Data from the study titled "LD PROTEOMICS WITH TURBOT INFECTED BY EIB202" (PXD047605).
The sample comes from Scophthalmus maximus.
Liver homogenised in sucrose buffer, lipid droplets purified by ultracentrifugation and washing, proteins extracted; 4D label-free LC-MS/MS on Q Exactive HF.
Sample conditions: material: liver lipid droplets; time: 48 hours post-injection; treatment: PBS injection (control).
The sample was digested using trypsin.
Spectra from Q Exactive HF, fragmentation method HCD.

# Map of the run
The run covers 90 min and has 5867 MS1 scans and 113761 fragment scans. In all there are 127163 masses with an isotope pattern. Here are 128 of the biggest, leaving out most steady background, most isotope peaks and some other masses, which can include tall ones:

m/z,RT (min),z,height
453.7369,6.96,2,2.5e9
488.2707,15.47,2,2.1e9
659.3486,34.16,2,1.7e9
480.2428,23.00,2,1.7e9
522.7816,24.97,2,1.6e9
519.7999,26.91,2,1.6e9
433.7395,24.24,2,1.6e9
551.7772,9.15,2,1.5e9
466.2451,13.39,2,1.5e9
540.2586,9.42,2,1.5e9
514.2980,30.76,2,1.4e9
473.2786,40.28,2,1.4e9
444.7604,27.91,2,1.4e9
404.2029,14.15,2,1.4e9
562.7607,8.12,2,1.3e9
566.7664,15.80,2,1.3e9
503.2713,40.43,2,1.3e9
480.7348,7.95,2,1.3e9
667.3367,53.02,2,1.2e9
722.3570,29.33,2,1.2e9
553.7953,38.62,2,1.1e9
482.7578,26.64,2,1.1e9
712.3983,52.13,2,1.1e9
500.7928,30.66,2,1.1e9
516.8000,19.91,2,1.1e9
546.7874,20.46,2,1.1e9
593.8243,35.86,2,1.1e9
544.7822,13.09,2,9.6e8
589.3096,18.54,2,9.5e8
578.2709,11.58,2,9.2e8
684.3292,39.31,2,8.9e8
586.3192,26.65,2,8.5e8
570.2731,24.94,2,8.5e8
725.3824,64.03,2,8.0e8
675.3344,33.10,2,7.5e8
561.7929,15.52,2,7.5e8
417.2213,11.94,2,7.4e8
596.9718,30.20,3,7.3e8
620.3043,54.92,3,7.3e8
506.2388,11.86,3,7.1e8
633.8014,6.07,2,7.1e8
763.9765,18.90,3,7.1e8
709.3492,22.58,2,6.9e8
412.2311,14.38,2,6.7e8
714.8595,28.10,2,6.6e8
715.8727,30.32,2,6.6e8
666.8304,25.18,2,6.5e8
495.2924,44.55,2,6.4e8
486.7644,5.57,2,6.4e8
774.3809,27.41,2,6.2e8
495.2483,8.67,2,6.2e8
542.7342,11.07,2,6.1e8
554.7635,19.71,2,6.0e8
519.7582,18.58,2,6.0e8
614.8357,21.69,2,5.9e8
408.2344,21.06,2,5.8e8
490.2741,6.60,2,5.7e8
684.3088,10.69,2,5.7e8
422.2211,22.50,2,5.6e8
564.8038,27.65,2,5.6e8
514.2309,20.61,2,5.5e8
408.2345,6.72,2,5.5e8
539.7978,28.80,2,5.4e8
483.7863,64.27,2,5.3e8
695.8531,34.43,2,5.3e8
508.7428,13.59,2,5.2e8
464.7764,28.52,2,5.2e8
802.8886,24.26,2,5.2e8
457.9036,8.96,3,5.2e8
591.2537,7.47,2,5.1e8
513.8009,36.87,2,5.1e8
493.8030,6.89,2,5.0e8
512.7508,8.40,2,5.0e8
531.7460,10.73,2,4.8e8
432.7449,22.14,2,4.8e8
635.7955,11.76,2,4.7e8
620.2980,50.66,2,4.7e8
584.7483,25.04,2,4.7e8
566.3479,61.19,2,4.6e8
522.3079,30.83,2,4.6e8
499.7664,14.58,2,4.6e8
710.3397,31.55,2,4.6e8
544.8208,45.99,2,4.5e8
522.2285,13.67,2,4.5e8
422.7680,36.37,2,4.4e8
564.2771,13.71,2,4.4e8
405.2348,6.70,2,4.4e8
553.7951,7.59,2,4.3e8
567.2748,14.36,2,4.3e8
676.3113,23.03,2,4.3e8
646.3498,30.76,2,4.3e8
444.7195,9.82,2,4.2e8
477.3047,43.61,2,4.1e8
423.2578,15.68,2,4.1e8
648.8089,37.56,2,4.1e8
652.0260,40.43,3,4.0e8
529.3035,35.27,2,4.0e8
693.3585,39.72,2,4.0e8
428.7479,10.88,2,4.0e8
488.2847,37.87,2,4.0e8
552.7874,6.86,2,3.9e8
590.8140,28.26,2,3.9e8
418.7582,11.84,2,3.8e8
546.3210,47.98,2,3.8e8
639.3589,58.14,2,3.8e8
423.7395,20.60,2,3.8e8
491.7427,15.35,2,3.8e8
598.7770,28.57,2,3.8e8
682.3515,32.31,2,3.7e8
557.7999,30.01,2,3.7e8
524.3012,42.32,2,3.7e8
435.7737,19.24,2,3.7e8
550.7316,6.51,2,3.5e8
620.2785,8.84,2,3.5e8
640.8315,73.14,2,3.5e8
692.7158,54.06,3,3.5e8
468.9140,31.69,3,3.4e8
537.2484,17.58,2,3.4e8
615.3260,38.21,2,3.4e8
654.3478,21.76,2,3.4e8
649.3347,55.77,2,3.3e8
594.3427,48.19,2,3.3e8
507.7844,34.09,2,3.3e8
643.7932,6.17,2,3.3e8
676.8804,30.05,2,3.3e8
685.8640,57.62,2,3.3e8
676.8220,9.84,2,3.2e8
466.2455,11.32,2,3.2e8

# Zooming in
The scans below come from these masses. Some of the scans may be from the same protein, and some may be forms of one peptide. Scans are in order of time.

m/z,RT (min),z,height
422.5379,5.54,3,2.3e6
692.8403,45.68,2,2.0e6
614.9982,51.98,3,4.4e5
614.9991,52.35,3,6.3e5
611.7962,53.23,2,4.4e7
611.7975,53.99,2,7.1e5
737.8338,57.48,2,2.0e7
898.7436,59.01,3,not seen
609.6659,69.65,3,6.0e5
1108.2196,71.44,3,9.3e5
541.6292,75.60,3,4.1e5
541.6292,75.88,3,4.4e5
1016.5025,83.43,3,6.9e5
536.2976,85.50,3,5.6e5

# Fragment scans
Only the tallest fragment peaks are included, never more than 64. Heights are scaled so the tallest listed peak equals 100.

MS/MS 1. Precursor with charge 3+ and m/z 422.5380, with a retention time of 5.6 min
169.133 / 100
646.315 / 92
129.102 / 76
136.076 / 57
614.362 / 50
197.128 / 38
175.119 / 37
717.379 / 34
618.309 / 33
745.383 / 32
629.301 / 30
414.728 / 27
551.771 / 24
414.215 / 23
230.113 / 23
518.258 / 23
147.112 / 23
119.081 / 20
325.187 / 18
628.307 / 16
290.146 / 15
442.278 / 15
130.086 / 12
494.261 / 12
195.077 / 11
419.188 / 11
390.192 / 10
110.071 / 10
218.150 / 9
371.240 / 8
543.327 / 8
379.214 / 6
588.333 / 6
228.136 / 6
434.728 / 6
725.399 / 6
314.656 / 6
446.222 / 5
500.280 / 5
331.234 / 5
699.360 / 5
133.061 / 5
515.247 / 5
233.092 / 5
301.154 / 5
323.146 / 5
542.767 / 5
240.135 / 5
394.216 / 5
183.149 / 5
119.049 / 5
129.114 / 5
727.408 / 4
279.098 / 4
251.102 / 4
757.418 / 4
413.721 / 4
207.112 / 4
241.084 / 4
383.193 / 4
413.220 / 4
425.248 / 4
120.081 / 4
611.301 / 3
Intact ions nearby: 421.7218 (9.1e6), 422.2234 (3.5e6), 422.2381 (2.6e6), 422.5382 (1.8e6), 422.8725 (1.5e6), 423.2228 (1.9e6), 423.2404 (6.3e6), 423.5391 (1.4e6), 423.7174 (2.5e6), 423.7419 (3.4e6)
Best hit: YDTEKEEPVR, probability 0.80 / none of these, probability 0.20
Explained peaks:
169.133 / 100 [?]
646.315 / 92 [?]
129.102 / 76 [?]
136.076 / 57 [Imm-Y]
614.362 / 50 [?]
197.128 / 38 [?]
175.119 / 37 [y1]
717.379 / 34 [?]
618.309 / 33 [?]
745.383 / 32 [?]
629.301 / 30 [?]
414.728 / 27 [?]
551.771 / 24 [y9(2+)]
414.215 / 23 [?]
230.113 / 23 [?]
518.258 / 23 [?]
147.112 / 23 [?]
119.081 / 20 [?]
325.187 / 18 [?]
628.307 / 16 [?]
290.146 / 15 [?]
442.278 / 15 [?]
130.086 / 12 [?]
494.261 / 12 [y8(2+)]
195.077 / 11 [?]
419.188 / 11 [?]
390.192 / 10 [?]
110.071 / 10 [?]
218.150 / 9 [?]
371.240 / 8 [y3]
543.327 / 8 [?]
379.214 / 6 [y6(2+)]
588.333 / 6 [?]
228.136 / 6 [?]
434.728 / 6 [y7-18(2+)]
725.399 / 6 [?]
314.656 / 6 [?]
446.222 / 5 [?]
500.280 / 5 [y4]
331.234 / 5 [?]
699.360 / 5 [?]
133.061 / 5 [?]
515.247 / 5 [?]
233.092 / 5 [?]
301.154 / 5 [?]
323.146 / 5 [?]
542.767 / 5 [y9-18(2+)]
240.135 / 5 [?]
394.216 / 5 [?]
183.149 / 5 [?]
119.049 / 5 [?]
129.114 / 5 [Imm-R]
727.408 / 4 [?]
279.098 / 4 [b2]
251.102 / 4 [a2]
757.418 / 4 [y6]
413.721 / 4 [?]
207.112 / 4 [?]
241.084 / 4 [?]
383.193 / 4 [?]
413.220 / 4 [?]
425.248 / 4 [?]
120.081 / 4 [?]
611.301 / 3 [?]
Probable co-eluting peptide: KVGDDIAK, charge 2, m/z 423.24; its peaks: 147.112 y1; 218.150 y2; 331.234 y3; 515.247 b5; 618.309 y6; 717.379 y7

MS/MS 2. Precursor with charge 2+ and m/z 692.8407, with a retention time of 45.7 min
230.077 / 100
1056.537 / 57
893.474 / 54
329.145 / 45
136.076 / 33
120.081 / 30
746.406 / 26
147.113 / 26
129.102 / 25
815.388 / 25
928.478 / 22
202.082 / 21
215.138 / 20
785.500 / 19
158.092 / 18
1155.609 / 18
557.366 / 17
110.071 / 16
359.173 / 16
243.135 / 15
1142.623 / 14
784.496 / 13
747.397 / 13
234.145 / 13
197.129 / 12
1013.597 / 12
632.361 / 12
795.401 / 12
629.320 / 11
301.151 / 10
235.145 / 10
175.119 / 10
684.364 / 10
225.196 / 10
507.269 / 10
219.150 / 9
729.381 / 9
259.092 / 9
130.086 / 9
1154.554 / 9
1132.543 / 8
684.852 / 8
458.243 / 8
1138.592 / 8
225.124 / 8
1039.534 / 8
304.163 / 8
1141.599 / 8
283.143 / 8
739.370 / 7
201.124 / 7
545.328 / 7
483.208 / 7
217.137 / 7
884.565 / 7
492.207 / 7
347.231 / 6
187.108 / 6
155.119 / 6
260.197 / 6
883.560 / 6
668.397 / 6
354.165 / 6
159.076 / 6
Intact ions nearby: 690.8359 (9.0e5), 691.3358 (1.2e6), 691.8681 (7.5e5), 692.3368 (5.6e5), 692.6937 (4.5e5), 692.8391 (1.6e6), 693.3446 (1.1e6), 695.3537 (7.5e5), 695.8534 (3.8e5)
Best hit: [+57.0215]-GDVYFNSGDLLK, probability 0.70 / none of these, probability 0.30
Explained peaks:
230.077 / 100 [b2]
1056.537 / 57 [y9]
893.474 / 54 [y8]
329.145 / 45 [b3]
136.076 / 33 [Imm-Y]
120.081 / 30 [Imm-F]
746.406 / 26 [y7]
147.113 / 26 [y1]
129.102 / 25 [y1-18]
815.388 / 25 [?]
928.478 / 22 [?]
202.082 / 21 [a2]
215.138 / 20 [?]
785.500 / 19 [?]
158.092 / 18 [?]
1155.609 / 18 [y10]
557.366 / 17 [?]
110.071 / 16 [?]
359.173 / 16 [?]
243.135 / 15 [?]
1142.623 / 14 [?]
784.496 / 13 [?]
747.397 / 13 [?]
234.145 / 13 [?]
197.129 / 12 [?]
1013.597 / 12 [?]
632.361 / 12 [y6]
795.401 / 12 [?]
629.320 / 11 [?]
301.151 / 10 [a3]
235.145 / 10 [?]
175.119 / 10 [?]
684.364 / 10 [?]
225.196 / 10 [?]
507.269 / 10 [?]
219.150 / 9 [?]
729.381 / 9 [y7-17]
259.092 / 9 [?]
130.086 / 9 [y1-17]
1154.554 / 9 [?]
1132.543 / 8 [?]
684.852 / 8 [?]
458.243 / 8 [?]
1138.592 / 8 [?]
225.124 / 8 [?]
1039.534 / 8 [?]
304.163 / 8 [?]
1141.599 / 8 [?]
283.143 / 8 [?]
739.370 / 7 [?]
201.124 / 7 [?]
545.328 / 7 [y5]
483.208 / 7 [?]
217.137 / 7 [?]
884.565 / 7 [?]
492.207 / 7 [b4]
347.231 / 6 [?]
187.108 / 6 [?]
155.119 / 6 [?]
260.197 / 6 [y2]
883.560 / 6 [?]
668.397 / 6 [?]
354.165 / 6 [?]
159.076 / 6 [?]

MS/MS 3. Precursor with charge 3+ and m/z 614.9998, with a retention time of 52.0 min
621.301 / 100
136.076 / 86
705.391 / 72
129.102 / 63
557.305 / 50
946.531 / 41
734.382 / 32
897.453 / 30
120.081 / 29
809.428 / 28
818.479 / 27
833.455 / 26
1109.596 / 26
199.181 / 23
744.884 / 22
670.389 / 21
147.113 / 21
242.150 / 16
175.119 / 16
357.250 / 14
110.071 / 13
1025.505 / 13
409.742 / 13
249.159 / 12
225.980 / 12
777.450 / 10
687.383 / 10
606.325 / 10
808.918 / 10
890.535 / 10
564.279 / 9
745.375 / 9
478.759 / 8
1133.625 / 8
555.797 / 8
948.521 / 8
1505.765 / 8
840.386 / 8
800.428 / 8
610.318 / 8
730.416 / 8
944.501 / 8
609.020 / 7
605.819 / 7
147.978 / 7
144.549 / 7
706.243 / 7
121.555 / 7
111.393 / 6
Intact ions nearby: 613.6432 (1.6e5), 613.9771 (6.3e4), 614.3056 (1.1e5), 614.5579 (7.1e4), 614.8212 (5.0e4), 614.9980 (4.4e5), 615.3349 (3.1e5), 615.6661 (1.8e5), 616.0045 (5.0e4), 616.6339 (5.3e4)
Best hit: KYNVTVIQYIGEIM[+15.9949]R, probability 0.99
Explained peaks:
621.301 / 100 [y5]
136.076 / 86 [Imm-Y]
705.391 / 72 [b6]
129.102 / 63 [?]
557.305 / 50 [y5-64]
946.531 / 41 [b8]
734.382 / 32 [y6]
897.453 / 30 [y7]
120.081 / 29 [?]
809.428 / 28 [?]
818.479 / 27 [b7]
833.455 / 26 [y7-64]
1109.596 / 26 [b9]
199.181 / 23 [?]
744.884 / 22 [?]
670.389 / 21 [y6-64]
147.113 / 21 [?]
242.150 / 16 [int IQ]
175.119 / 16 [y1]
357.250 / 14 [?]
110.071 / 13 [?]
1025.505 / 13 [y8]
409.742 / 13 [b7(2+)]
249.159 / 12 [?]
225.980 / 12 [?]
777.450 / 10 [?]
687.383 / 10 [b6-18]
606.325 / 10 [b5]
808.918 / 10 [?]
890.535 / 10 [?]
564.279 / 9 [y4]
745.375 / 9 [?]
478.759 / 8 [?]
1133.625 / 8 [?]
555.797 / 8 [?]
948.521 / 8 [?]
1505.765 / 8 [?]
840.386 / 8 [?]
800.428 / 8 [?]
610.318 / 8 [y10-18(2+)]
730.416 / 8 [?]
944.501 / 8 [?]
609.020 / 7 [?]
605.819 / 7 [?]
147.978 / 7 [?]
144.549 / 7 [?]
706.243 / 7 [?]
121.555 / 7 [?]
111.393 / 6 [?]

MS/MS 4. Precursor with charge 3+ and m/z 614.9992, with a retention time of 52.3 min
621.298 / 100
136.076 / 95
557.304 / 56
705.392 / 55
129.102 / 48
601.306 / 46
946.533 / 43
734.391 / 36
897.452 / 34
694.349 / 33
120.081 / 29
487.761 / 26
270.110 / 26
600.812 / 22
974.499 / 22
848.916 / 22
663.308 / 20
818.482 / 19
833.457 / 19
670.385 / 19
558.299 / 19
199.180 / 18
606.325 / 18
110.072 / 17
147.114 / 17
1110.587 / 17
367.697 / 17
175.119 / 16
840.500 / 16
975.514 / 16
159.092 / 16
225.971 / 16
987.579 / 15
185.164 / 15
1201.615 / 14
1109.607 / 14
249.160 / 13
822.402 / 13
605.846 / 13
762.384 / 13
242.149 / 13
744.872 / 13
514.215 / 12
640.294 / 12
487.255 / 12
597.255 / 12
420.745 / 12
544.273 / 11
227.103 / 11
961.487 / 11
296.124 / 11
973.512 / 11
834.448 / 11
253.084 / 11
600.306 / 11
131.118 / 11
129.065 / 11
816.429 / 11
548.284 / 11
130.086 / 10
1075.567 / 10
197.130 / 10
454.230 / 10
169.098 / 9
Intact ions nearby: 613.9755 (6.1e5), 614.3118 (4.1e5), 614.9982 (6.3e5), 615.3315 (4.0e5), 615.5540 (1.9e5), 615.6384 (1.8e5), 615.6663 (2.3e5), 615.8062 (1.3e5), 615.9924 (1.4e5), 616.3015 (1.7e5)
Same precursor as scan 3 and at about the same time. The peaks in common include scan 3's b6, b7, b8, b9, y1, y5, y6 and y7.
Best hit: KYNVTVIQYIGEIM[+15.9949]R, probability 0.99
Explained peaks:
621.298 / 100 [y5]
136.076 / 95 [Imm-Y]
557.304 / 56 [y5-64]
705.392 / 55 [b6]
129.102 / 48 [?]
601.306 / 46 [?]
946.533 / 43 [b8]
734.391 / 36 [y6]
897.452 / 34 [y7]
694.349 / 33 [?]
120.081 / 29 [?]
487.761 / 26 [?]
270.110 / 26 [?]
600.812 / 22 [?]
974.499 / 22 [?]
848.916 / 22 [?]
663.308 / 20 [?]
818.482 / 19 [b7]
833.457 / 19 [y7-64]
670.385 / 19 [y6-64]
558.299 / 19 [?]
199.180 / 18 [?]
606.325 / 18 [b5]
110.072 / 17 [?]
147.114 / 17 [?]
1110.587 / 17 [?]
367.697 / 17 [y6(2+)]
175.119 / 16 [y1]
840.500 / 16 [?]
975.514 / 16 [?]
159.092 / 16 [?]
225.971 / 16 [?]
987.579 / 15 [?]
185.164 / 15 [?]
1201.615 / 14 [?]
1109.607 / 14 [b9]
249.160 / 13 [?]
822.402 / 13 [?]
605.846 / 13 [?]
762.384 / 13 [?]
242.149 / 13 [?]
744.872 / 13 [?]
514.215 / 12 [?]
640.294 / 12 [?]
487.255 / 12 [?]
597.255 / 12 [?]
420.745 / 12 [?]
544.273 / 11 [?]
227.103 / 11 [?]
961.487 / 11 [?]
296.124 / 11 [?]
973.512 / 11 [?]
834.448 / 11 [?]
253.084 / 11 [?]
600.306 / 11 [?]
131.118 / 11 [?]
129.065 / 11 [?]
816.429 / 11 [?]
548.284 / 11 [?]
130.086 / 10 [?]
1075.567 / 10 [?]
197.130 / 10 [?]
454.230 / 10 [?]
169.098 / 9 [?]

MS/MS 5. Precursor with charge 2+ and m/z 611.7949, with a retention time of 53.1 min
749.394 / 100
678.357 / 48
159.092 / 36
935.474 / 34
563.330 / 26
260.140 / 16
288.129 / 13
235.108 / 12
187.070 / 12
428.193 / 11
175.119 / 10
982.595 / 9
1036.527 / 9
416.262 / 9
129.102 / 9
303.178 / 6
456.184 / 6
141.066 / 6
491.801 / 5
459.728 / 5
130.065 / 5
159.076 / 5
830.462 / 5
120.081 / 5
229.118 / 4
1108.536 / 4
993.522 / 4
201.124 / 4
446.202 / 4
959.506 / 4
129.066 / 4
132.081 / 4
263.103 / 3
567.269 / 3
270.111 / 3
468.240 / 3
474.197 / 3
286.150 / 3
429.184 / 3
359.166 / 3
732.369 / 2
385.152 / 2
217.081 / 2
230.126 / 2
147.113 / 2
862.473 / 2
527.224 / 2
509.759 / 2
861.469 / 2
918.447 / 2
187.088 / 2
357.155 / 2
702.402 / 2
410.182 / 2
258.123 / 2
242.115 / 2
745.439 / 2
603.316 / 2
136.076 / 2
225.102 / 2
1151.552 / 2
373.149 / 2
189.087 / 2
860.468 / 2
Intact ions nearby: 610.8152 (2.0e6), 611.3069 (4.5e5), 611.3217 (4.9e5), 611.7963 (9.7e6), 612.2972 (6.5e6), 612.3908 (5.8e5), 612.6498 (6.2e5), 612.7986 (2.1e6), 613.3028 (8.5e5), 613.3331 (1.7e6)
Best hit: ADTWADFLQR, probability 0.99
Explained peaks:
749.394 / 100 [y6]
678.357 / 48 [y5]
159.092 / 36 [Imm-W]
935.474 / 34 [y7]
563.330 / 26 [y4]
260.140 / 16 [?]
288.129 / 13 [?]
235.108 / 12 [int DF-28]
187.070 / 12 [b2]
428.193 / 11 [?]
175.119 / 10 [y1]
982.595 / 9 [?]
1036.527 / 9 [y8]
416.262 / 9 [y3]
129.102 / 9 [?]
303.178 / 6 [y2]
456.184 / 6 [b4-18]
141.066 / 6 [?]
491.801 / 5 [?]
459.728 / 5 [y7-17(2+)]
130.065 / 5 [?]
159.076 / 5 [a2]
830.462 / 5 [?]
120.081 / 5 [Imm-F]
229.118 / 4 [?]
1108.536 / 4 [?]
993.522 / 4 [?]
201.124 / 4 [?]
446.202 / 4 [a4]
959.506 / 4 [?]
129.066 / 4 [?]
132.081 / 4 [?]
263.103 / 3 [int DF]
567.269 / 3 [y9-18(2+)]
270.111 / 3 [b3-18]
468.240 / 3 [y7(2+)]
474.197 / 3 [b4]
286.150 / 3 [y2-17]
429.184 / 3 [?]
359.166 / 3 [?]
732.369 / 2 [y6-17]
385.152 / 2 [?]
217.081 / 2 [int DT]
230.126 / 2 [?]
147.113 / 2 [?]
862.473 / 2 [?]
527.224 / 2 [b5-18]
509.759 / 2 [y8-18(2+)]
861.469 / 2 [?]
918.447 / 2 [y7-17]
187.088 / 2 [?]
357.155 / 2 [?]
702.402 / 2 [?]
410.182 / 2 [?]
258.123 / 2 [int WA]
242.115 / 2 [?]
745.439 / 2 [?]
603.316 / 2 [?]
136.076 / 2 [?]
225.102 / 2 [?]
1151.552 / 2 [y9]
373.149 / 2 [int WAD]
189.087 / 2 [int DT-28]
860.468 / 2 [?]

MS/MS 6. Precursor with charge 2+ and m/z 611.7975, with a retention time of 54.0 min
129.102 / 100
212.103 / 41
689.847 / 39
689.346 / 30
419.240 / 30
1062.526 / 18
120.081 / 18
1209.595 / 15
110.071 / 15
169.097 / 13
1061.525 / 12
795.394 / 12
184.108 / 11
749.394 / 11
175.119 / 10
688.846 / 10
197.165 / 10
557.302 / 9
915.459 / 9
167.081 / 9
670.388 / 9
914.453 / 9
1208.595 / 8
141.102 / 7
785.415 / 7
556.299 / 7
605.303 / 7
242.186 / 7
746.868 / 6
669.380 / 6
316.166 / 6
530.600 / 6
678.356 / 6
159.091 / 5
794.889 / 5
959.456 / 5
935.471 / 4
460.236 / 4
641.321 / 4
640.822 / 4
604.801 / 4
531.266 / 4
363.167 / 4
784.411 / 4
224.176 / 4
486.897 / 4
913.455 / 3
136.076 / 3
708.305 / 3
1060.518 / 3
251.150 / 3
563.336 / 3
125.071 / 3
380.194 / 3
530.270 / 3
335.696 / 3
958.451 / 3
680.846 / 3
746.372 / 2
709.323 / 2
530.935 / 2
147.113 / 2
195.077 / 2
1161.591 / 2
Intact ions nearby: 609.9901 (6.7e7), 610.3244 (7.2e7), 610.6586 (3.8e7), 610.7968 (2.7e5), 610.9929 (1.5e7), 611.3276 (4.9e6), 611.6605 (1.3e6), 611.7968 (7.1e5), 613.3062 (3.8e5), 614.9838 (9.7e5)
The same precursor as scan 5. Shared peaks include that scan's y1, y4, y5, y6 and y7.
Best hit: ADTWADFLQR, probability 0.90
Explained peaks:
129.102 / 100 [?]
212.103 / 41 [?]
689.847 / 39 [?]
689.346 / 30 [?]
419.240 / 30 [?]
1062.526 / 18 [?]
120.081 / 18 [Imm-F]
1209.595 / 15 [?]
110.071 / 15 [?]
169.097 / 13 [?]
1061.525 / 12 [?]
795.394 / 12 [?]
184.108 / 11 [?]
749.394 / 11 [y6]
175.119 / 10 [y1]
688.846 / 10 [?]
197.165 / 10 [?]
557.302 / 9 [?]
915.459 / 9 [?]
167.081 / 9 [?]
670.388 / 9 [?]
914.453 / 9 [?]
1208.595 / 8 [?]
141.102 / 7 [?]
785.415 / 7 [?]
556.299 / 7 [?]
605.303 / 7 [?]
242.186 / 7 [?]
746.868 / 6 [?]
669.380 / 6 [?]
316.166 / 6 [?]
530.600 / 6 [?]
678.356 / 6 [y5]
159.091 / 5 [Imm-W]
794.889 / 5 [?]
959.456 / 5 [?]
935.471 / 4 [y7]
460.236 / 4 [?]
641.321 / 4 [?]
640.822 / 4 [?]
604.801 / 4 [?]
531.266 / 4 [?]
363.167 / 4 [?]
784.411 / 4 [?]
224.176 / 4 [?]
486.897 / 4 [?]
913.455 / 3 [?]
136.076 / 3 [?]
708.305 / 3 [?]
1060.518 / 3 [?]
251.150 / 3 [?]
563.336 / 3 [y4]
125.071 / 3 [?]
380.194 / 3 [?]
530.270 / 3 [?]
335.696 / 3 [?]
958.451 / 3 [?]
680.846 / 3 [?]
746.372 / 2 [?]
709.323 / 2 [?]
530.935 / 2 [?]
147.113 / 2 [?]
195.077 / 2 [?]
1161.591 / 2 [?]

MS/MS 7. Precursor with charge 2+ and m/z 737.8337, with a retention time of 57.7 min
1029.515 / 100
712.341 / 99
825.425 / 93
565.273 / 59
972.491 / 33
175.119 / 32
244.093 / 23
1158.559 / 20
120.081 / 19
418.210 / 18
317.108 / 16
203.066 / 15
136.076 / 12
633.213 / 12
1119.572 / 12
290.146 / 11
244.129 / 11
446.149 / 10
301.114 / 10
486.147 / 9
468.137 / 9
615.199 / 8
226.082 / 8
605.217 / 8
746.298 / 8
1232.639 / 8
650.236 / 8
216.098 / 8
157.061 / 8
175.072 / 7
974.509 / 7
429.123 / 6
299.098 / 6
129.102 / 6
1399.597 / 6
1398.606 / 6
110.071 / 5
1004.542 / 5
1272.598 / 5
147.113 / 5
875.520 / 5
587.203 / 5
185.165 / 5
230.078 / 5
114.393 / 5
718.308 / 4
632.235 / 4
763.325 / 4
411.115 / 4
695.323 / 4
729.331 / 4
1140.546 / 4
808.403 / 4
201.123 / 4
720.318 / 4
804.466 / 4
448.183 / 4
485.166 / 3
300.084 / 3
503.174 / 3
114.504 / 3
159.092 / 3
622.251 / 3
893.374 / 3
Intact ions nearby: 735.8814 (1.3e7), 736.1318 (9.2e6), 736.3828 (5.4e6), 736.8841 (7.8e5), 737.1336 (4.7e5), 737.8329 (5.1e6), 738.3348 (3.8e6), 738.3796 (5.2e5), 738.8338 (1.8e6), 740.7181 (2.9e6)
Best hit: SDNEGFLFFQDR, probability 0.99
Explained peaks:
1029.515 / 100 [y8]
712.341 / 99 [y5]
825.425 / 93 [y6]
565.273 / 59 [y4]
972.491 / 33 [y7]
175.119 / 32 [y1]
244.093 / 23 [int NE]
1158.559 / 20 [y9]
120.081 / 19 [Imm-F]
418.210 / 18 [?]
317.108 / 16 [b3]
203.066 / 15 [b2]
136.076 / 12 [?]
633.213 / 12 [b6-17]
1119.572 / 12 [?]
290.146 / 11 [y2]
244.129 / 11 [?]
446.149 / 10 [b4]
301.114 / 10 [int NEG]
486.147 / 9 [b5-17]
468.137 / 9 [?]
615.199 / 8 [?]
226.082 / 8 [int NE-18]
605.217 / 8 [?]
746.298 / 8 [b7-17]
1232.639 / 8 [?]
650.236 / 8 [b6]
216.098 / 8 [int NE-28]
157.061 / 8 [?]
175.072 / 7 [a2]
974.509 / 7 [?]
429.123 / 6 [b4-17]
299.098 / 6 [b3-18]
129.102 / 6 [?]
1399.597 / 6 [?]
1398.606 / 6 [?]
110.071 / 5 [?]
1004.542 / 5 [?]
1272.598 / 5 [y10]
147.113 / 5 [?]
875.520 / 5 [?]
587.203 / 5 [?]
185.165 / 5 [?]
230.078 / 5 [int DN]
114.393 / 5 [?]
718.308 / 4 [?]
632.235 / 4 [b6-18]
763.325 / 4 [b7]
411.115 / 4 [?]
695.323 / 4 [?]
729.331 / 4 [?]
1140.546 / 4 [y9-18]
808.403 / 4 [y6-17]
201.123 / 4 [?]
720.318 / 4 [?]
804.466 / 4 [?]
448.183 / 4 [int NEGF]
485.166 / 3 [b5-18]
300.084 / 3 [b3-17]
503.174 / 3 [b5]
114.504 / 3 [?]
159.092 / 3 [?]
622.251 / 3 [?]
893.374 / 3 [b8-17]

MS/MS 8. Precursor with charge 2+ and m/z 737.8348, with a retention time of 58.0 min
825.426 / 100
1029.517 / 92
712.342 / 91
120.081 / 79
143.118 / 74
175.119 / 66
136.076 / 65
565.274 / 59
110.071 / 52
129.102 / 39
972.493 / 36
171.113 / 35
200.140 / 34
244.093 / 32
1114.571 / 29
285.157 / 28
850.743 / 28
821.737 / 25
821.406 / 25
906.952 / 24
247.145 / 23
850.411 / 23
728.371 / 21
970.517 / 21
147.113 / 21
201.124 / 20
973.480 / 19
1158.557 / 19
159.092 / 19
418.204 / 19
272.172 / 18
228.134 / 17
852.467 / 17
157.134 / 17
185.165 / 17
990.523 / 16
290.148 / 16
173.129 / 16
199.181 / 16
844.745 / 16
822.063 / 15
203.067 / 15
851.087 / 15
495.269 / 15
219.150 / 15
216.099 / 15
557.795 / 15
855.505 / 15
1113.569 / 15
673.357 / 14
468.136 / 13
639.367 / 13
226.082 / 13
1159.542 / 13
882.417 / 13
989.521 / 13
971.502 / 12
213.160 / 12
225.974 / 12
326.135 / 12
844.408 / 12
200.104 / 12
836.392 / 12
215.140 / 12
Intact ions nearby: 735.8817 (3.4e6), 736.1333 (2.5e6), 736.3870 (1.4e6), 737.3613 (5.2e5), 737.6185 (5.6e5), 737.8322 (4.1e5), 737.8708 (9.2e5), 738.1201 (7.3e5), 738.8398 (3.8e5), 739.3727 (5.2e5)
Same precursor as scan 7 and at about the same time. Shared peaks include that scan's y1, y2, y4, y5, y6, y7, y8 and y9.
Best hit: SDNEGFLFFQDR, probability 0.99
Explained peaks:
825.426 / 100 [y6]
1029.517 / 92 [y8]
712.342 / 91 [y5]
120.081 / 79 [Imm-F]
143.118 / 74 [?]
175.119 / 66 [y1]
136.076 / 65 [?]
565.274 / 59 [y4]
110.071 / 52 [?]
129.102 / 39 [?]
972.493 / 36 [y7]
171.113 / 35 [?]
200.140 / 34 [?]
244.093 / 32 [?]
1114.571 / 29 [?]
285.157 / 28 [?]
850.743 / 28 [?]
821.737 / 25 [?]
821.406 / 25 [?]
906.952 / 24 [?]
247.145 / 23 [?]
850.411 / 23 [?]
728.371 / 21 [?]
970.517 / 21 [?]
147.113 / 21 [?]
201.124 / 20 [?]
973.480 / 19 [?]
1158.557 / 19 [y9]
159.092 / 19 [?]
418.204 / 19 [y3]
272.172 / 18 [?]
228.134 / 17 [?]
852.467 / 17 [?]
157.134 / 17 [?]
185.165 / 17 [?]
990.523 / 16 [?]
290.148 / 16 [y2]
173.129 / 16 [?]
199.181 / 16 [?]
844.745 / 16 [?]
822.063 / 15 [?]
203.067 / 15 [b2]
851.087 / 15 [?]
495.269 / 15 [?]
219.150 / 15 [?]
216.099 / 15 [?]
557.795 / 15 [?]
855.505 / 15 [?]
1113.569 / 15 [?]
673.357 / 14 [?]
468.136 / 13 [?]
639.367 / 13 [?]
226.082 / 13 [?]
1159.542 / 13 [?]
882.417 / 13 [?]
989.521 / 13 [?]
971.502 / 12 [?]
213.160 / 12 [?]
225.974 / 12 [?]
326.135 / 12 [?]
844.408 / 12 [?]
200.104 / 12 [?]
836.392 / 12 [?]
215.140 / 12 [?]

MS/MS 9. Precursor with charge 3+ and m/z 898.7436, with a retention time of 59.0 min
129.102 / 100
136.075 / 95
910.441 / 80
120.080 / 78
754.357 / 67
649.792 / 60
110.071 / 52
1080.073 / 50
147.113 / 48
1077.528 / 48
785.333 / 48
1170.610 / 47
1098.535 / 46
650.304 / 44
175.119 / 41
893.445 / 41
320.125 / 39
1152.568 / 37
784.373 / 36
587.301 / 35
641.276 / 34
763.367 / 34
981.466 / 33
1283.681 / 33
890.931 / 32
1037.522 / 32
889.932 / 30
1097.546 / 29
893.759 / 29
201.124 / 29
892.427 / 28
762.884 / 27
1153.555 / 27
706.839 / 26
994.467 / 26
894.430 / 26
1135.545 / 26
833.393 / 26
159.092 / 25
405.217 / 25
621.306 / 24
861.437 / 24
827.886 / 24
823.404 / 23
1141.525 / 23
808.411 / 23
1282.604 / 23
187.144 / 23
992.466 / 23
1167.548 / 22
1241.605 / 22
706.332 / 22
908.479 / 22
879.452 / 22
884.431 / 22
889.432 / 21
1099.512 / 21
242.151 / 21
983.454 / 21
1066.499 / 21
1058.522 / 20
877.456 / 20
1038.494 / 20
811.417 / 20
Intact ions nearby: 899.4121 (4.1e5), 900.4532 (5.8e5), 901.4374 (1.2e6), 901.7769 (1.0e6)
Best hit: FGDISVIEC[+57.0215]YGATEGNAGVINYC[+57.0215]GK, probability 0.90
Explained peaks:
129.102 / 100 [y1-18]
136.075 / 95 [Imm-Y]
910.441 / 80 [y8]
120.080 / 78 [Imm-F]
754.357 / 67 [y6]
649.792 / 60 [?]
110.071 / 52 [?]
1080.073 / 50 [?]
147.113 / 48 [y1]
1077.528 / 48 [?]
785.333 / 48 [?]
1170.610 / 47 [?]
1098.535 / 46 [?]
650.304 / 44 [?]
175.119 / 41 [?]
893.445 / 41 [?]
320.125 / 39 [b3]
1152.568 / 37 [y11]
784.373 / 36 [?]
587.301 / 35 [?]
641.276 / 34 [y5]
763.367 / 34 [?]
981.466 / 33 [y9]
1283.681 / 33 [?]
890.931 / 32 [?]
1037.522 / 32 [?]
889.932 / 30 [?]
1097.546 / 29 [?]
893.759 / 29 [?]
201.124 / 29 [?]
892.427 / 28 [?]
762.884 / 27 [?]
1153.555 / 27 [?]
706.839 / 26 [?]
994.467 / 26 [?]
894.430 / 26 [?]
1135.545 / 26 [?]
833.393 / 26 [?]
159.092 / 25 [?]
405.217 / 25 [?]
621.306 / 24 [?]
861.437 / 24 [b8]
827.886 / 24 [?]
823.404 / 23 [?]
1141.525 / 23 [?]
808.411 / 23 [?]
1282.604 / 23 [?]
187.144 / 23 [?]
992.466 / 23 [?]
1167.548 / 22 [?]
1241.605 / 22 [?]
706.332 / 22 [?]
908.479 / 22 [?]
879.452 / 22 [?]
884.431 / 22 [?]
889.432 / 21 [?]
1099.512 / 21 [?]
242.151 / 21 [?]
983.454 / 21 [?]
1066.499 / 21 [?]
1058.522 / 20 [?]
877.456 / 20 [?]
1038.494 / 20 [?]
811.417 / 20 [?]

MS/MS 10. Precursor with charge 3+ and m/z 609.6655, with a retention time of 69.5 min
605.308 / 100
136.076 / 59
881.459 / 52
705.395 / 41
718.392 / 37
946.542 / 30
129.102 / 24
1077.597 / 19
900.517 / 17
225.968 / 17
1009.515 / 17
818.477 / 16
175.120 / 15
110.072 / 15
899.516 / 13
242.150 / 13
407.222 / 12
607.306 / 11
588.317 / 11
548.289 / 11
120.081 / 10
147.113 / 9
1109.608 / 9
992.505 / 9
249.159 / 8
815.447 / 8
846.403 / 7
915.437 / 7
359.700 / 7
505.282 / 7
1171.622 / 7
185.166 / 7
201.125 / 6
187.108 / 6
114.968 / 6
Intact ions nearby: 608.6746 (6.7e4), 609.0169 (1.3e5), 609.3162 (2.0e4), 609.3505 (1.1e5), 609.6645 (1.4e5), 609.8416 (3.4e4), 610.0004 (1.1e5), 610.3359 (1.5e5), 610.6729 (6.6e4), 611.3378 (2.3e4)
Relative to scan 4, the neutral mass is about 16.00 Da lighter. The peaks in common include scan 4's b6, b7, b8, b9 and y1. Moved by the same mass, divided by the ion's charge: scan 4's y5 to 605.308, y6 to 718.392, y6(2+) to 359.700, y7 to 881.459.
Best hit: KYNVTVIQYIGEIMR, probability 0.99
Explained peaks:
605.308 / 100 [y5]
136.076 / 59 [Imm-Y]
881.459 / 52 [y7]
705.395 / 41 [b6]
718.392 / 37 [y6]
946.542 / 30 [b8]
129.102 / 24 [?]
1077.597 / 19 [?]
900.517 / 17 [?]
225.968 / 17 [?]
1009.515 / 17 [y8]
818.477 / 16 [b7]
175.120 / 15 [y1]
110.072 / 15 [?]
899.516 / 13 [?]
242.150 / 13 [int IQ]
407.222 / 12 [?]
607.306 / 11 [?]
588.317 / 11 [b5-18]
548.289 / 11 [y4]
120.081 / 10 [?]
147.113 / 9 [?]
1109.608 / 9 [b9]
992.505 / 9 [y8-17]
249.159 / 8 [?]
815.447 / 8 [?]
846.403 / 7 [?]
915.437 / 7 [?]
359.700 / 7 [y6(2+)]
505.282 / 7 [b4]
1171.622 / 7 [?]
185.166 / 7 [?]
201.125 / 6 [int VT]
187.108 / 6 [?]
114.968 / 6 [?]

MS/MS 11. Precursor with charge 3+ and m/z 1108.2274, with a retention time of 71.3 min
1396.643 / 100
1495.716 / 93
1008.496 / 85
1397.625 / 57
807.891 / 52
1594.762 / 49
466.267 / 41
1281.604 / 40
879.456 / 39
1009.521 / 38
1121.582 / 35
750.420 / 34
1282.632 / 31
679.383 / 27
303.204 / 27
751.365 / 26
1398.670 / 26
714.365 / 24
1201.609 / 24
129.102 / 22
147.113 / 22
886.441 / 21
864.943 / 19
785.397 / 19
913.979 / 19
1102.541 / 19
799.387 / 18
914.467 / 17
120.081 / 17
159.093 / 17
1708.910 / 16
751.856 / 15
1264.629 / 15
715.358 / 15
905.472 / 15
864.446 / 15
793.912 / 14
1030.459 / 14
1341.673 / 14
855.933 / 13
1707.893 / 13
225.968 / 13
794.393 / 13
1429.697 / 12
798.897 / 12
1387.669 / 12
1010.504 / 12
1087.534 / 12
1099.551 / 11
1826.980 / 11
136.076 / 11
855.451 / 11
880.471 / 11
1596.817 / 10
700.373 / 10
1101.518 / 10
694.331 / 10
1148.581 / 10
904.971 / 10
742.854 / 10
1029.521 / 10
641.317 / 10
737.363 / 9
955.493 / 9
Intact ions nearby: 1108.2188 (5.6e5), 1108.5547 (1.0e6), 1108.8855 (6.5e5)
Best hit: WKGENVATSEVADNLLVVDC[+57.0215]IEEANVYGVK picked at isotope +1, probability 0.90
Explained peaks:
1396.643 / 100 [y12]
1495.716 / 93 [y13]
1008.496 / 85 [y9]
1397.625 / 57 [?]
807.891 / 52 [b15(2+)]
1594.762 / 49 [y14]
466.267 / 41 [y4]
1281.604 / 40 [y11]
879.456 / 39 [y8]
1009.521 / 38 [?]
1121.582 / 35 [y10]
750.420 / 34 [y7]
1282.632 / 31 [?]
679.383 / 27 [y6]
303.204 / 27 [y3]
751.365 / 26 [?]
1398.670 / 26 [?]
714.365 / 24 [b6]
1201.609 / 24 [b11]
129.102 / 22 [y1-18]
147.113 / 22 [y1]
886.441 / 21 [b8]
864.943 / 19 [b16(2+) 13C]
785.397 / 19 [b7]
913.979 / 19 [b17(2+)]
1102.541 / 19 [?]
799.387 / 18 [b15-17(2+)]
914.467 / 17 [?]
120.081 / 17 [?]
159.093 / 17 [Imm-W]
1708.910 / 16 [y15 13C]
751.856 / 15 [?]
1264.629 / 15 [?]
715.358 / 15 [?]
905.472 / 15 [b17-17(2+)]
864.446 / 15 [b16(2+)]
793.912 / 14 [?]
1030.459 / 14 [?]
1341.673 / 14 [?]
855.933 / 13 [b16-17(2+)]
1707.893 / 13 [y15]
225.968 / 13 [?]
794.393 / 13 [?]
1429.697 / 12 [?]
798.897 / 12 [b15-18(2+)]
1387.669 / 12 [b13]
1010.504 / 12 [?]
1087.534 / 12 [?]
1099.551 / 11 [?]
1826.980 / 11 [?]
136.076 / 11 [Imm-Y]
855.451 / 11 [?]
880.471 / 11 [?]
1596.817 / 10 [?]
700.373 / 10 [?]
1101.518 / 10 [?]
694.331 / 10 [b13(2+)]
1148.581 / 10 [b21-18(2+)]
904.971 / 10 [b17-18(2+)]
742.854 / 10 [?]
1029.521 / 10 [?]
641.317 / 10 [y11(2+)]
737.363 / 9 [?]
955.493 / 9 [?]

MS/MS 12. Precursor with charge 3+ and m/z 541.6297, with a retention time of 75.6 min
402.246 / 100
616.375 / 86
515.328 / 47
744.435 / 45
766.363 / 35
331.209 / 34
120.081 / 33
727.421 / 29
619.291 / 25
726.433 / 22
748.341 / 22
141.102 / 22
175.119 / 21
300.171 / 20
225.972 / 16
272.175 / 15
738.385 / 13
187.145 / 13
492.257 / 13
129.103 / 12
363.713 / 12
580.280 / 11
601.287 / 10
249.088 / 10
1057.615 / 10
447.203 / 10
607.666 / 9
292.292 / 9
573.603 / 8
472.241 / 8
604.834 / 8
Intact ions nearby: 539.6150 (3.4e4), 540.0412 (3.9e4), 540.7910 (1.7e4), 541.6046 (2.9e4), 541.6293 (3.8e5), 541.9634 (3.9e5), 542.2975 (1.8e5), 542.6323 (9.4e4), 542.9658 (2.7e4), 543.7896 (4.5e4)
Best hit: LWM[+15.9949]TAFLQTIAGVR, probability 0.99
Explained peaks:
402.246 / 100 [y4]
616.375 / 86 [y6]
515.328 / 47 [y5]
744.435 / 45 [y7]
766.363 / 35 [b6]
331.209 / 34 [y3]
120.081 / 33 [Imm-F]
727.421 / 29 [y7-17]
619.291 / 25 [b5]
726.433 / 22 [y7-18]
748.341 / 22 [b6-18]
141.102 / 22 [?]
175.119 / 21 [y1]
300.171 / 20 [b2]
225.972 / 16 [?]
272.175 / 15 [a2]
738.385 / 13 [?]
187.145 / 13 [?]
492.257 / 13 [?]
129.103 / 12 [?]
363.713 / 12 [y7-18(2+)]
580.280 / 11 [?]
601.287 / 10 [b5-18]
249.088 / 10 [int M[+15.9949]T]
1057.615 / 10 [y10-18]
447.203 / 10 [b3]
607.666 / 9 [?]
292.292 / 9 [?]
573.603 / 8 [?]
472.241 / 8 [?]
604.834 / 8 [?]

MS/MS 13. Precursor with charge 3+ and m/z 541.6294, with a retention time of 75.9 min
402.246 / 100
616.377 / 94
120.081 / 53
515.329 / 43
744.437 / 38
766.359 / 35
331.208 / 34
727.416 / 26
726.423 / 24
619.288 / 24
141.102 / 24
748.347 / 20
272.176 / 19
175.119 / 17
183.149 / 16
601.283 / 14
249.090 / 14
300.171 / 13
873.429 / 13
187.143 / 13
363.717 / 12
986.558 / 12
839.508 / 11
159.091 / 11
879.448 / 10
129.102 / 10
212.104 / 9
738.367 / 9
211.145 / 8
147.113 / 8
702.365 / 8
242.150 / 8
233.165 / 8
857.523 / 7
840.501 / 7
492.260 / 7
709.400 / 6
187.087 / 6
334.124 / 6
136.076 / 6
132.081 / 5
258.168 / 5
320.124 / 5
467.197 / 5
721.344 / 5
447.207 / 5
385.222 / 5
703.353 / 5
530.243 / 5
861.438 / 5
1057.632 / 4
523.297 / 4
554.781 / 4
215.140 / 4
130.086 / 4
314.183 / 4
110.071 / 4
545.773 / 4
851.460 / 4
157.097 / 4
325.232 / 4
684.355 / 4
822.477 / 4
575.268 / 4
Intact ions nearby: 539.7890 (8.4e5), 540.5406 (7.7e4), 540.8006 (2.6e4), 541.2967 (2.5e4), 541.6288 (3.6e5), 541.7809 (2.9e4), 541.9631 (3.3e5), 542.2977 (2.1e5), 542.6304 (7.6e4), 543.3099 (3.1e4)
The same precursor as scan 12 and at about the same time. Shared peaks include scan 12's b5, b6, y1, y3, y4, y5, y6 and y7.
Best hit: LWM[+15.9949]TAFLQTIAGVR, probability 0.99
Explained peaks:
402.246 / 100 [y4]
616.377 / 94 [y6]
120.081 / 53 [Imm-F]
515.329 / 43 [y5]
744.437 / 38 [y7]
766.359 / 35 [b6]
331.208 / 34 [y3]
727.416 / 26 [y7-17]
726.423 / 24 [y7-18]
619.288 / 24 [b5]
141.102 / 24 [?]
748.347 / 20 [b6-18]
272.176 / 19 [a2]
175.119 / 17 [y1]
183.149 / 16 [?]
601.283 / 14 [b5-18]
249.090 / 14 [int M[+15.9949]T]
300.171 / 13 [b2]
873.429 / 13 [?]
187.143 / 13 [int TI-28]
363.717 / 12 [y7-18(2+)]
986.558 / 12 [?]
839.508 / 11 [y8-18]
159.091 / 11 [Imm-W]
879.448 / 10 [b7]
129.102 / 10 [int GV-28]
212.104 / 9 [?]
738.367 / 9 [a6]
211.145 / 8 [?]
147.113 / 8 [?]
702.365 / 8 [b6-64]
242.150 / 8 [int LQ]
233.165 / 8 [?]
857.523 / 7 [y8]
840.501 / 7 [y8-17]
492.260 / 7 [?]
709.400 / 6 [?]
187.087 / 6 [?]
334.124 / 6 [int WM[+15.9949]]
136.076 / 6 [?]
132.081 / 5 [?]
258.168 / 5 [y5(2+)]
320.124 / 5 [?]
467.197 / 5 [int M[+15.9949]TAF]
721.344 / 5 [?]
447.207 / 5 [b3]
385.222 / 5 [y4-17]
703.353 / 5 [?]
530.243 / 5 [b4-18]
861.438 / 5 [b7-18]
1057.632 / 4 [?]
523.297 / 4 [?]
554.781 / 4 [?]
215.140 / 4 [int TI]
130.086 / 4 [?]
314.183 / 4 [y3-17]
110.071 / 4 [?]
545.773 / 4 [?]
851.460 / 4 [?]
157.097 / 4 [int GV]
325.232 / 4 [?]
684.355 / 4 [?]
822.477 / 4 [?]
575.268 / 4 [?]

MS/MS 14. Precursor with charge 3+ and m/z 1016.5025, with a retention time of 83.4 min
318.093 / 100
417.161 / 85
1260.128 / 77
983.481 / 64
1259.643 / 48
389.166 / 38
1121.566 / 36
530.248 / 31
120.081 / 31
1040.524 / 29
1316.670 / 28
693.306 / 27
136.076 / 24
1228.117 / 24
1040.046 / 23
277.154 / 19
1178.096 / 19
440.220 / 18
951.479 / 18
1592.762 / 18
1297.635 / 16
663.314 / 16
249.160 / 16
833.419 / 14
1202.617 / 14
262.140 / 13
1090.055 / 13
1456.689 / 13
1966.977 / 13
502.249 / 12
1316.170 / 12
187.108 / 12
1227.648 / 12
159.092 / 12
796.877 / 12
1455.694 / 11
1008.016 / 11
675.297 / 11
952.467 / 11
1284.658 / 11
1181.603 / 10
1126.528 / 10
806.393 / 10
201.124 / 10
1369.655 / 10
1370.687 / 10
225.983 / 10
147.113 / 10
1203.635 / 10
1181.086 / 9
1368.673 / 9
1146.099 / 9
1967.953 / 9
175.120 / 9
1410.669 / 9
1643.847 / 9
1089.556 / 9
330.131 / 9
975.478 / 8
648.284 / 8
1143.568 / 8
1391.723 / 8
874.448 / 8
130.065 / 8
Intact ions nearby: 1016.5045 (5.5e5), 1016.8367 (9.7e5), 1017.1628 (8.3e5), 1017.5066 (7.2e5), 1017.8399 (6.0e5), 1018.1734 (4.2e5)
Best hit: SDDVIYIYLPLYHSAGFLM[+15.9949]GLC[+57.0215]GAIDK, probability 0.99
Explained peaks:
318.093 / 100 [b3]
417.161 / 85 [b4]
1260.128 / 77 [?]
983.481 / 64 [y18(2+)]
1259.643 / 48 [y22(2+)]
389.166 / 38 [a4]
1121.566 / 36 [y20(2+)]
530.248 / 31 [b5]
120.081 / 31 [Imm-F]
1040.524 / 29 [?]
1316.670 / 28 [y23(2+) 13C]
693.306 / 27 [b6]
136.076 / 24 [Imm-Y]
1228.117 / 24 [?]
1040.046 / 23 [?]
277.154 / 19 [int IY]
1178.096 / 19 [y21(2+)]
440.220 / 18 [int YIY]
951.479 / 18 [y18-64(2+)]
1592.762 / 18 [y15]
1297.635 / 16 [y12]
663.314 / 16 [y6]
249.160 / 16 [int IY-28]
833.419 / 14 [y8]
1202.617 / 14 [?]
262.140 / 13 [y2]
1090.055 / 13 [y20-64(2+) 13C]
1456.689 / 13 [y14 13C]
1966.977 / 13 [?]
502.249 / 12 [a5]
1316.170 / 12 [y23(2+)]
187.108 / 12 [?]
1227.648 / 12 [?]
159.092 / 12 [?]
796.877 / 12 [y15(2+)]
1455.694 / 11 [y14]
1008.016 / 11 [?]
675.297 / 11 [b6-18]
952.467 / 11 [?]
1284.658 / 11 [?]
1181.603 / 10 [?]
1126.528 / 10 [?]
806.393 / 10 [b7]
201.124 / 10 [?]
1369.655 / 10 [?]
1370.687 / 10 [?]
225.983 / 10 [?]
147.113 / 10 [y1]
1203.635 / 10 [?]
1181.086 / 9 [?]
1368.673 / 9 [y13]
1146.099 / 9 [y21-64(2+)]
1967.953 / 9 [?]
175.120 / 9 [?]
1410.669 / 9 [?]
1643.847 / 9 [?]
1089.556 / 9 [y20-64(2+)]
330.131 / 9 [int DDV]
975.478 / 8 [?]
648.284 / 8 [?]
1143.568 / 8 [?]
1391.723 / 8 [?]
874.448 / 8 [?]
130.065 / 8 [?]

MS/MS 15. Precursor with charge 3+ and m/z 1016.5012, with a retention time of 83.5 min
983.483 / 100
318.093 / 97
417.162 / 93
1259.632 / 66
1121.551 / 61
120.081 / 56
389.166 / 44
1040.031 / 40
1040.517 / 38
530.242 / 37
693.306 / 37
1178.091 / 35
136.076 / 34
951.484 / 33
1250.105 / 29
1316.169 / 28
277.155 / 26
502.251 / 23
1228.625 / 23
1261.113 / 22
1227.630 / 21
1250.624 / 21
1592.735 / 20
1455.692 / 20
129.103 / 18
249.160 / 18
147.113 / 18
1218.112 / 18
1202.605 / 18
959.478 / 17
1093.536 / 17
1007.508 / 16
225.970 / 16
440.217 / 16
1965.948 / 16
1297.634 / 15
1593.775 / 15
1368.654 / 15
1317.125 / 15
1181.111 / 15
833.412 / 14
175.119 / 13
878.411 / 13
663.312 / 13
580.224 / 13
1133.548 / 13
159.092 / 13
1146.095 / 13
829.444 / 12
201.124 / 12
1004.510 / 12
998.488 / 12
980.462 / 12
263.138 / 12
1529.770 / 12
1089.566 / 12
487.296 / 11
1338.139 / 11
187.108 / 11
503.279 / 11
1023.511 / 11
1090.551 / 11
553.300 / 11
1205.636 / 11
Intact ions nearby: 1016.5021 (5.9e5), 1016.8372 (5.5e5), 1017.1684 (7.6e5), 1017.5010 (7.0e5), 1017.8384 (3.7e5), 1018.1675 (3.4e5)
The same precursor as scan 14 and at about the same time. The peaks in common include scan 14's y13, y14, y15, y18(2+), y20(2+), y21(2+), y22(2+) and y23(2+).
Best hit: SDDVIYIYLPLYHSAGFLM[+15.9949]GLC[+57.0215]GAIDK, probability 0.99
Explained peaks:
983.483 / 100 [y18(2+)]
318.093 / 97 [b3]
417.162 / 93 [b4]
1259.632 / 66 [y22(2+)]
1121.551 / 61 [y20(2+)]
120.081 / 56 [Imm-F]
389.166 / 44 [a4]
1040.031 / 40 [y19(2+)]
1040.517 / 38 [?]
530.242 / 37 [b5]
693.306 / 37 [b6]
1178.091 / 35 [y21(2+)]
136.076 / 34 [Imm-Y]
951.484 / 33 [y18-64(2+)]
1250.105 / 29 [?]
1316.169 / 28 [y23(2+)]
277.155 / 26 [int IY]
502.251 / 23 [a5]
1228.625 / 23 [?]
1261.113 / 22 [?]
1227.630 / 21 [y22-64(2+)]
1250.624 / 21 [y22-18(2+)]
1592.735 / 20 [y15]
1455.692 / 20 [y14]
129.103 / 18 [y1-18]
249.160 / 18 [int IY-28]
147.113 / 18 [y1]
1218.112 / 18 [?]
1202.605 / 18 [?]
959.478 / 17 [?]
1093.536 / 17 [y10]
1007.508 / 16 [?]
225.970 / 16 [?]
440.217 / 16 [int YIY]
1965.948 / 16 [y18]
1297.634 / 15 [y12]
1593.775 / 15 [?]
1368.654 / 15 [y13]
1317.125 / 15 [?]
1181.111 / 15 [?]
833.412 / 14 [y8]
175.119 / 13 [?]
878.411 / 13 [y16(2+)]
663.312 / 13 [y6]
580.224 / 13 [?]
1133.548 / 13 [?]
159.092 / 13 [?]
1146.095 / 13 [y21-64(2+)]
829.444 / 12 [?]
201.124 / 12 [?]
1004.510 / 12 [?]
998.488 / 12 [?]
980.462 / 12 [y9]
263.138 / 12 [?]
1529.770 / 12 [?]
1089.566 / 12 [?]
487.296 / 11 [?]
1338.139 / 11 [?]
187.108 / 11 [?]
503.279 / 11 [y5]
1023.511 / 11 [?]
1090.551 / 11 [?]
553.300 / 11 [int IYIY]
1205.636 / 11 [?]

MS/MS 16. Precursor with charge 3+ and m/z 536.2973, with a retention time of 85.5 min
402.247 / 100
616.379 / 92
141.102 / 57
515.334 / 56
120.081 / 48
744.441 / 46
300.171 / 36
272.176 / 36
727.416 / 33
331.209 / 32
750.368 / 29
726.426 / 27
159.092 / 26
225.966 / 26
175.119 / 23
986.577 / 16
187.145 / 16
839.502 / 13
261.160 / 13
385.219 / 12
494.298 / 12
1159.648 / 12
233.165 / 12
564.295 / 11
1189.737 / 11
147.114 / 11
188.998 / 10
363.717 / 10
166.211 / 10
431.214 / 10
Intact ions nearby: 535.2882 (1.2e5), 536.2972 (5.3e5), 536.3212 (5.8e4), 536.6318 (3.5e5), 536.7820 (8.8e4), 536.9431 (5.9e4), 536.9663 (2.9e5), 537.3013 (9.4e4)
Relative to scan 13, the neutral mass is about 16.00 Da lighter. Shared peaks include that scan's b2, y1, y3, y4, y5, y6 and y7. Moved by the same mass: that scan's b3 to 431.214, b6 to 750.368.
Best hit: LWMTAFLQTIAGVR, probability 0.99
Explained peaks:
402.247 / 100 [y4]
616.379 / 92 [y6]
141.102 / 57 [?]
515.334 / 56 [y5]
120.081 / 48 [Imm-F]
744.441 / 46 [y7]
300.171 / 36 [b2]
272.176 / 36 [a2]
727.416 / 33 [y7-17]
331.209 / 32 [y3]
750.368 / 29 [b6]
726.426 / 27 [y7-18]
159.092 / 26 [Imm-W]
225.966 / 26 [?]
175.119 / 23 [y1]
986.577 / 16 [y9-18]
187.145 / 16 [?]
839.502 / 13 [y8-18]
261.160 / 13 [int FL]
385.219 / 12 [y4-17]
494.298 / 12 [?]
1159.648 / 12 [y11-17]
233.165 / 12 [int FL-28]
564.295 / 11 [?]
1189.737 / 11 [?]
147.114 / 11 [?]
188.998 / 10 [?]
363.717 / 10 [y7-18(2+)]
166.211 / 10 [?]
431.214 / 10 [b3]

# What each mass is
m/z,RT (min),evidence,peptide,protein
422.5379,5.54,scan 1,YDTEKEEPVR (uncertain),"long-chain-fatty-acid--CoA ligase (A0A8D3AT93), if the peptide is right"
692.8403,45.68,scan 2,[+57.0215]-GDVYFNSGDLLK (uncertain),"long-chain-fatty-acid--CoA ligase (A0A8D3AT93), if the peptide is right"
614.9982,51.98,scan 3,KYNVTVIQYIGEIM[+15.9949]R,long-chain-fatty-acid--CoA ligase (A0A8D3AT93)
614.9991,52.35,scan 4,KYNVTVIQYIGEIM[+15.9949]R,long-chain-fatty-acid--CoA ligase (A0A8D3AT93)
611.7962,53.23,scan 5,ADTWADFLQR,long-chain-fatty-acid--CoA ligase (A0A8D3AT93)
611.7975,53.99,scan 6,ADTWADFLQR,long-chain-fatty-acid--CoA ligase (A0A8D3AT93)
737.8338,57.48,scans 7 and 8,SDNEGFLFFQDR,long-chain-fatty-acid--CoA ligase (A0A8D3AT93)
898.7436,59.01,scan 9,FGDISVIEC[+57.0215]YGATEGNAGVINYC[+57.0215]GK,long-chain-fatty-acid--CoA ligase (A0A8D3AT93)
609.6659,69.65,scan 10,KYNVTVIQYIGEIMR,long-chain-fatty-acid--CoA ligase (A0A8D3AT93)
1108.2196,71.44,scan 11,WKGENVATSEVADNLLVVDC[+57.0215]IEEANVYGVK picked at isotope +1,long-chain-fatty-acid--CoA ligase (A0A8D3AT93)
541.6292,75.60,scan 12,LWM[+15.9949]TAFLQTIAGVR,long-chain-fatty-acid--CoA ligase (A0A8D3AT93)
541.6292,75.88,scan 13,LWM[+15.9949]TAFLQTIAGVR,long-chain-fatty-acid--CoA ligase (A0A8D3AT93)
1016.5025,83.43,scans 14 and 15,SDDVIYIYLPLYHSAGFLM[+15.9949]GLC[+57.0215]GAIDK,long-chain-fatty-acid--CoA ligase (A0A8D3AT93)
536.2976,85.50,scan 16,LWMTAFLQTIAGVR,long-chain-fatty-acid--CoA ligase (A0A8D3AT93)

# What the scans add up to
- Scans 3, 4, 5, 6, 7, 8, 9, 10, 11, 12, 13, 14, 15 and 16: 7 peptides of long-chain-fatty-acid--CoA ligase (LOC118302352, A0A8D3AT93). These scans cover residues 243-283, 304-318, 344-378, 473-484 and 491-520 of its 623 residues. Scans 1 and 2 may belong here too.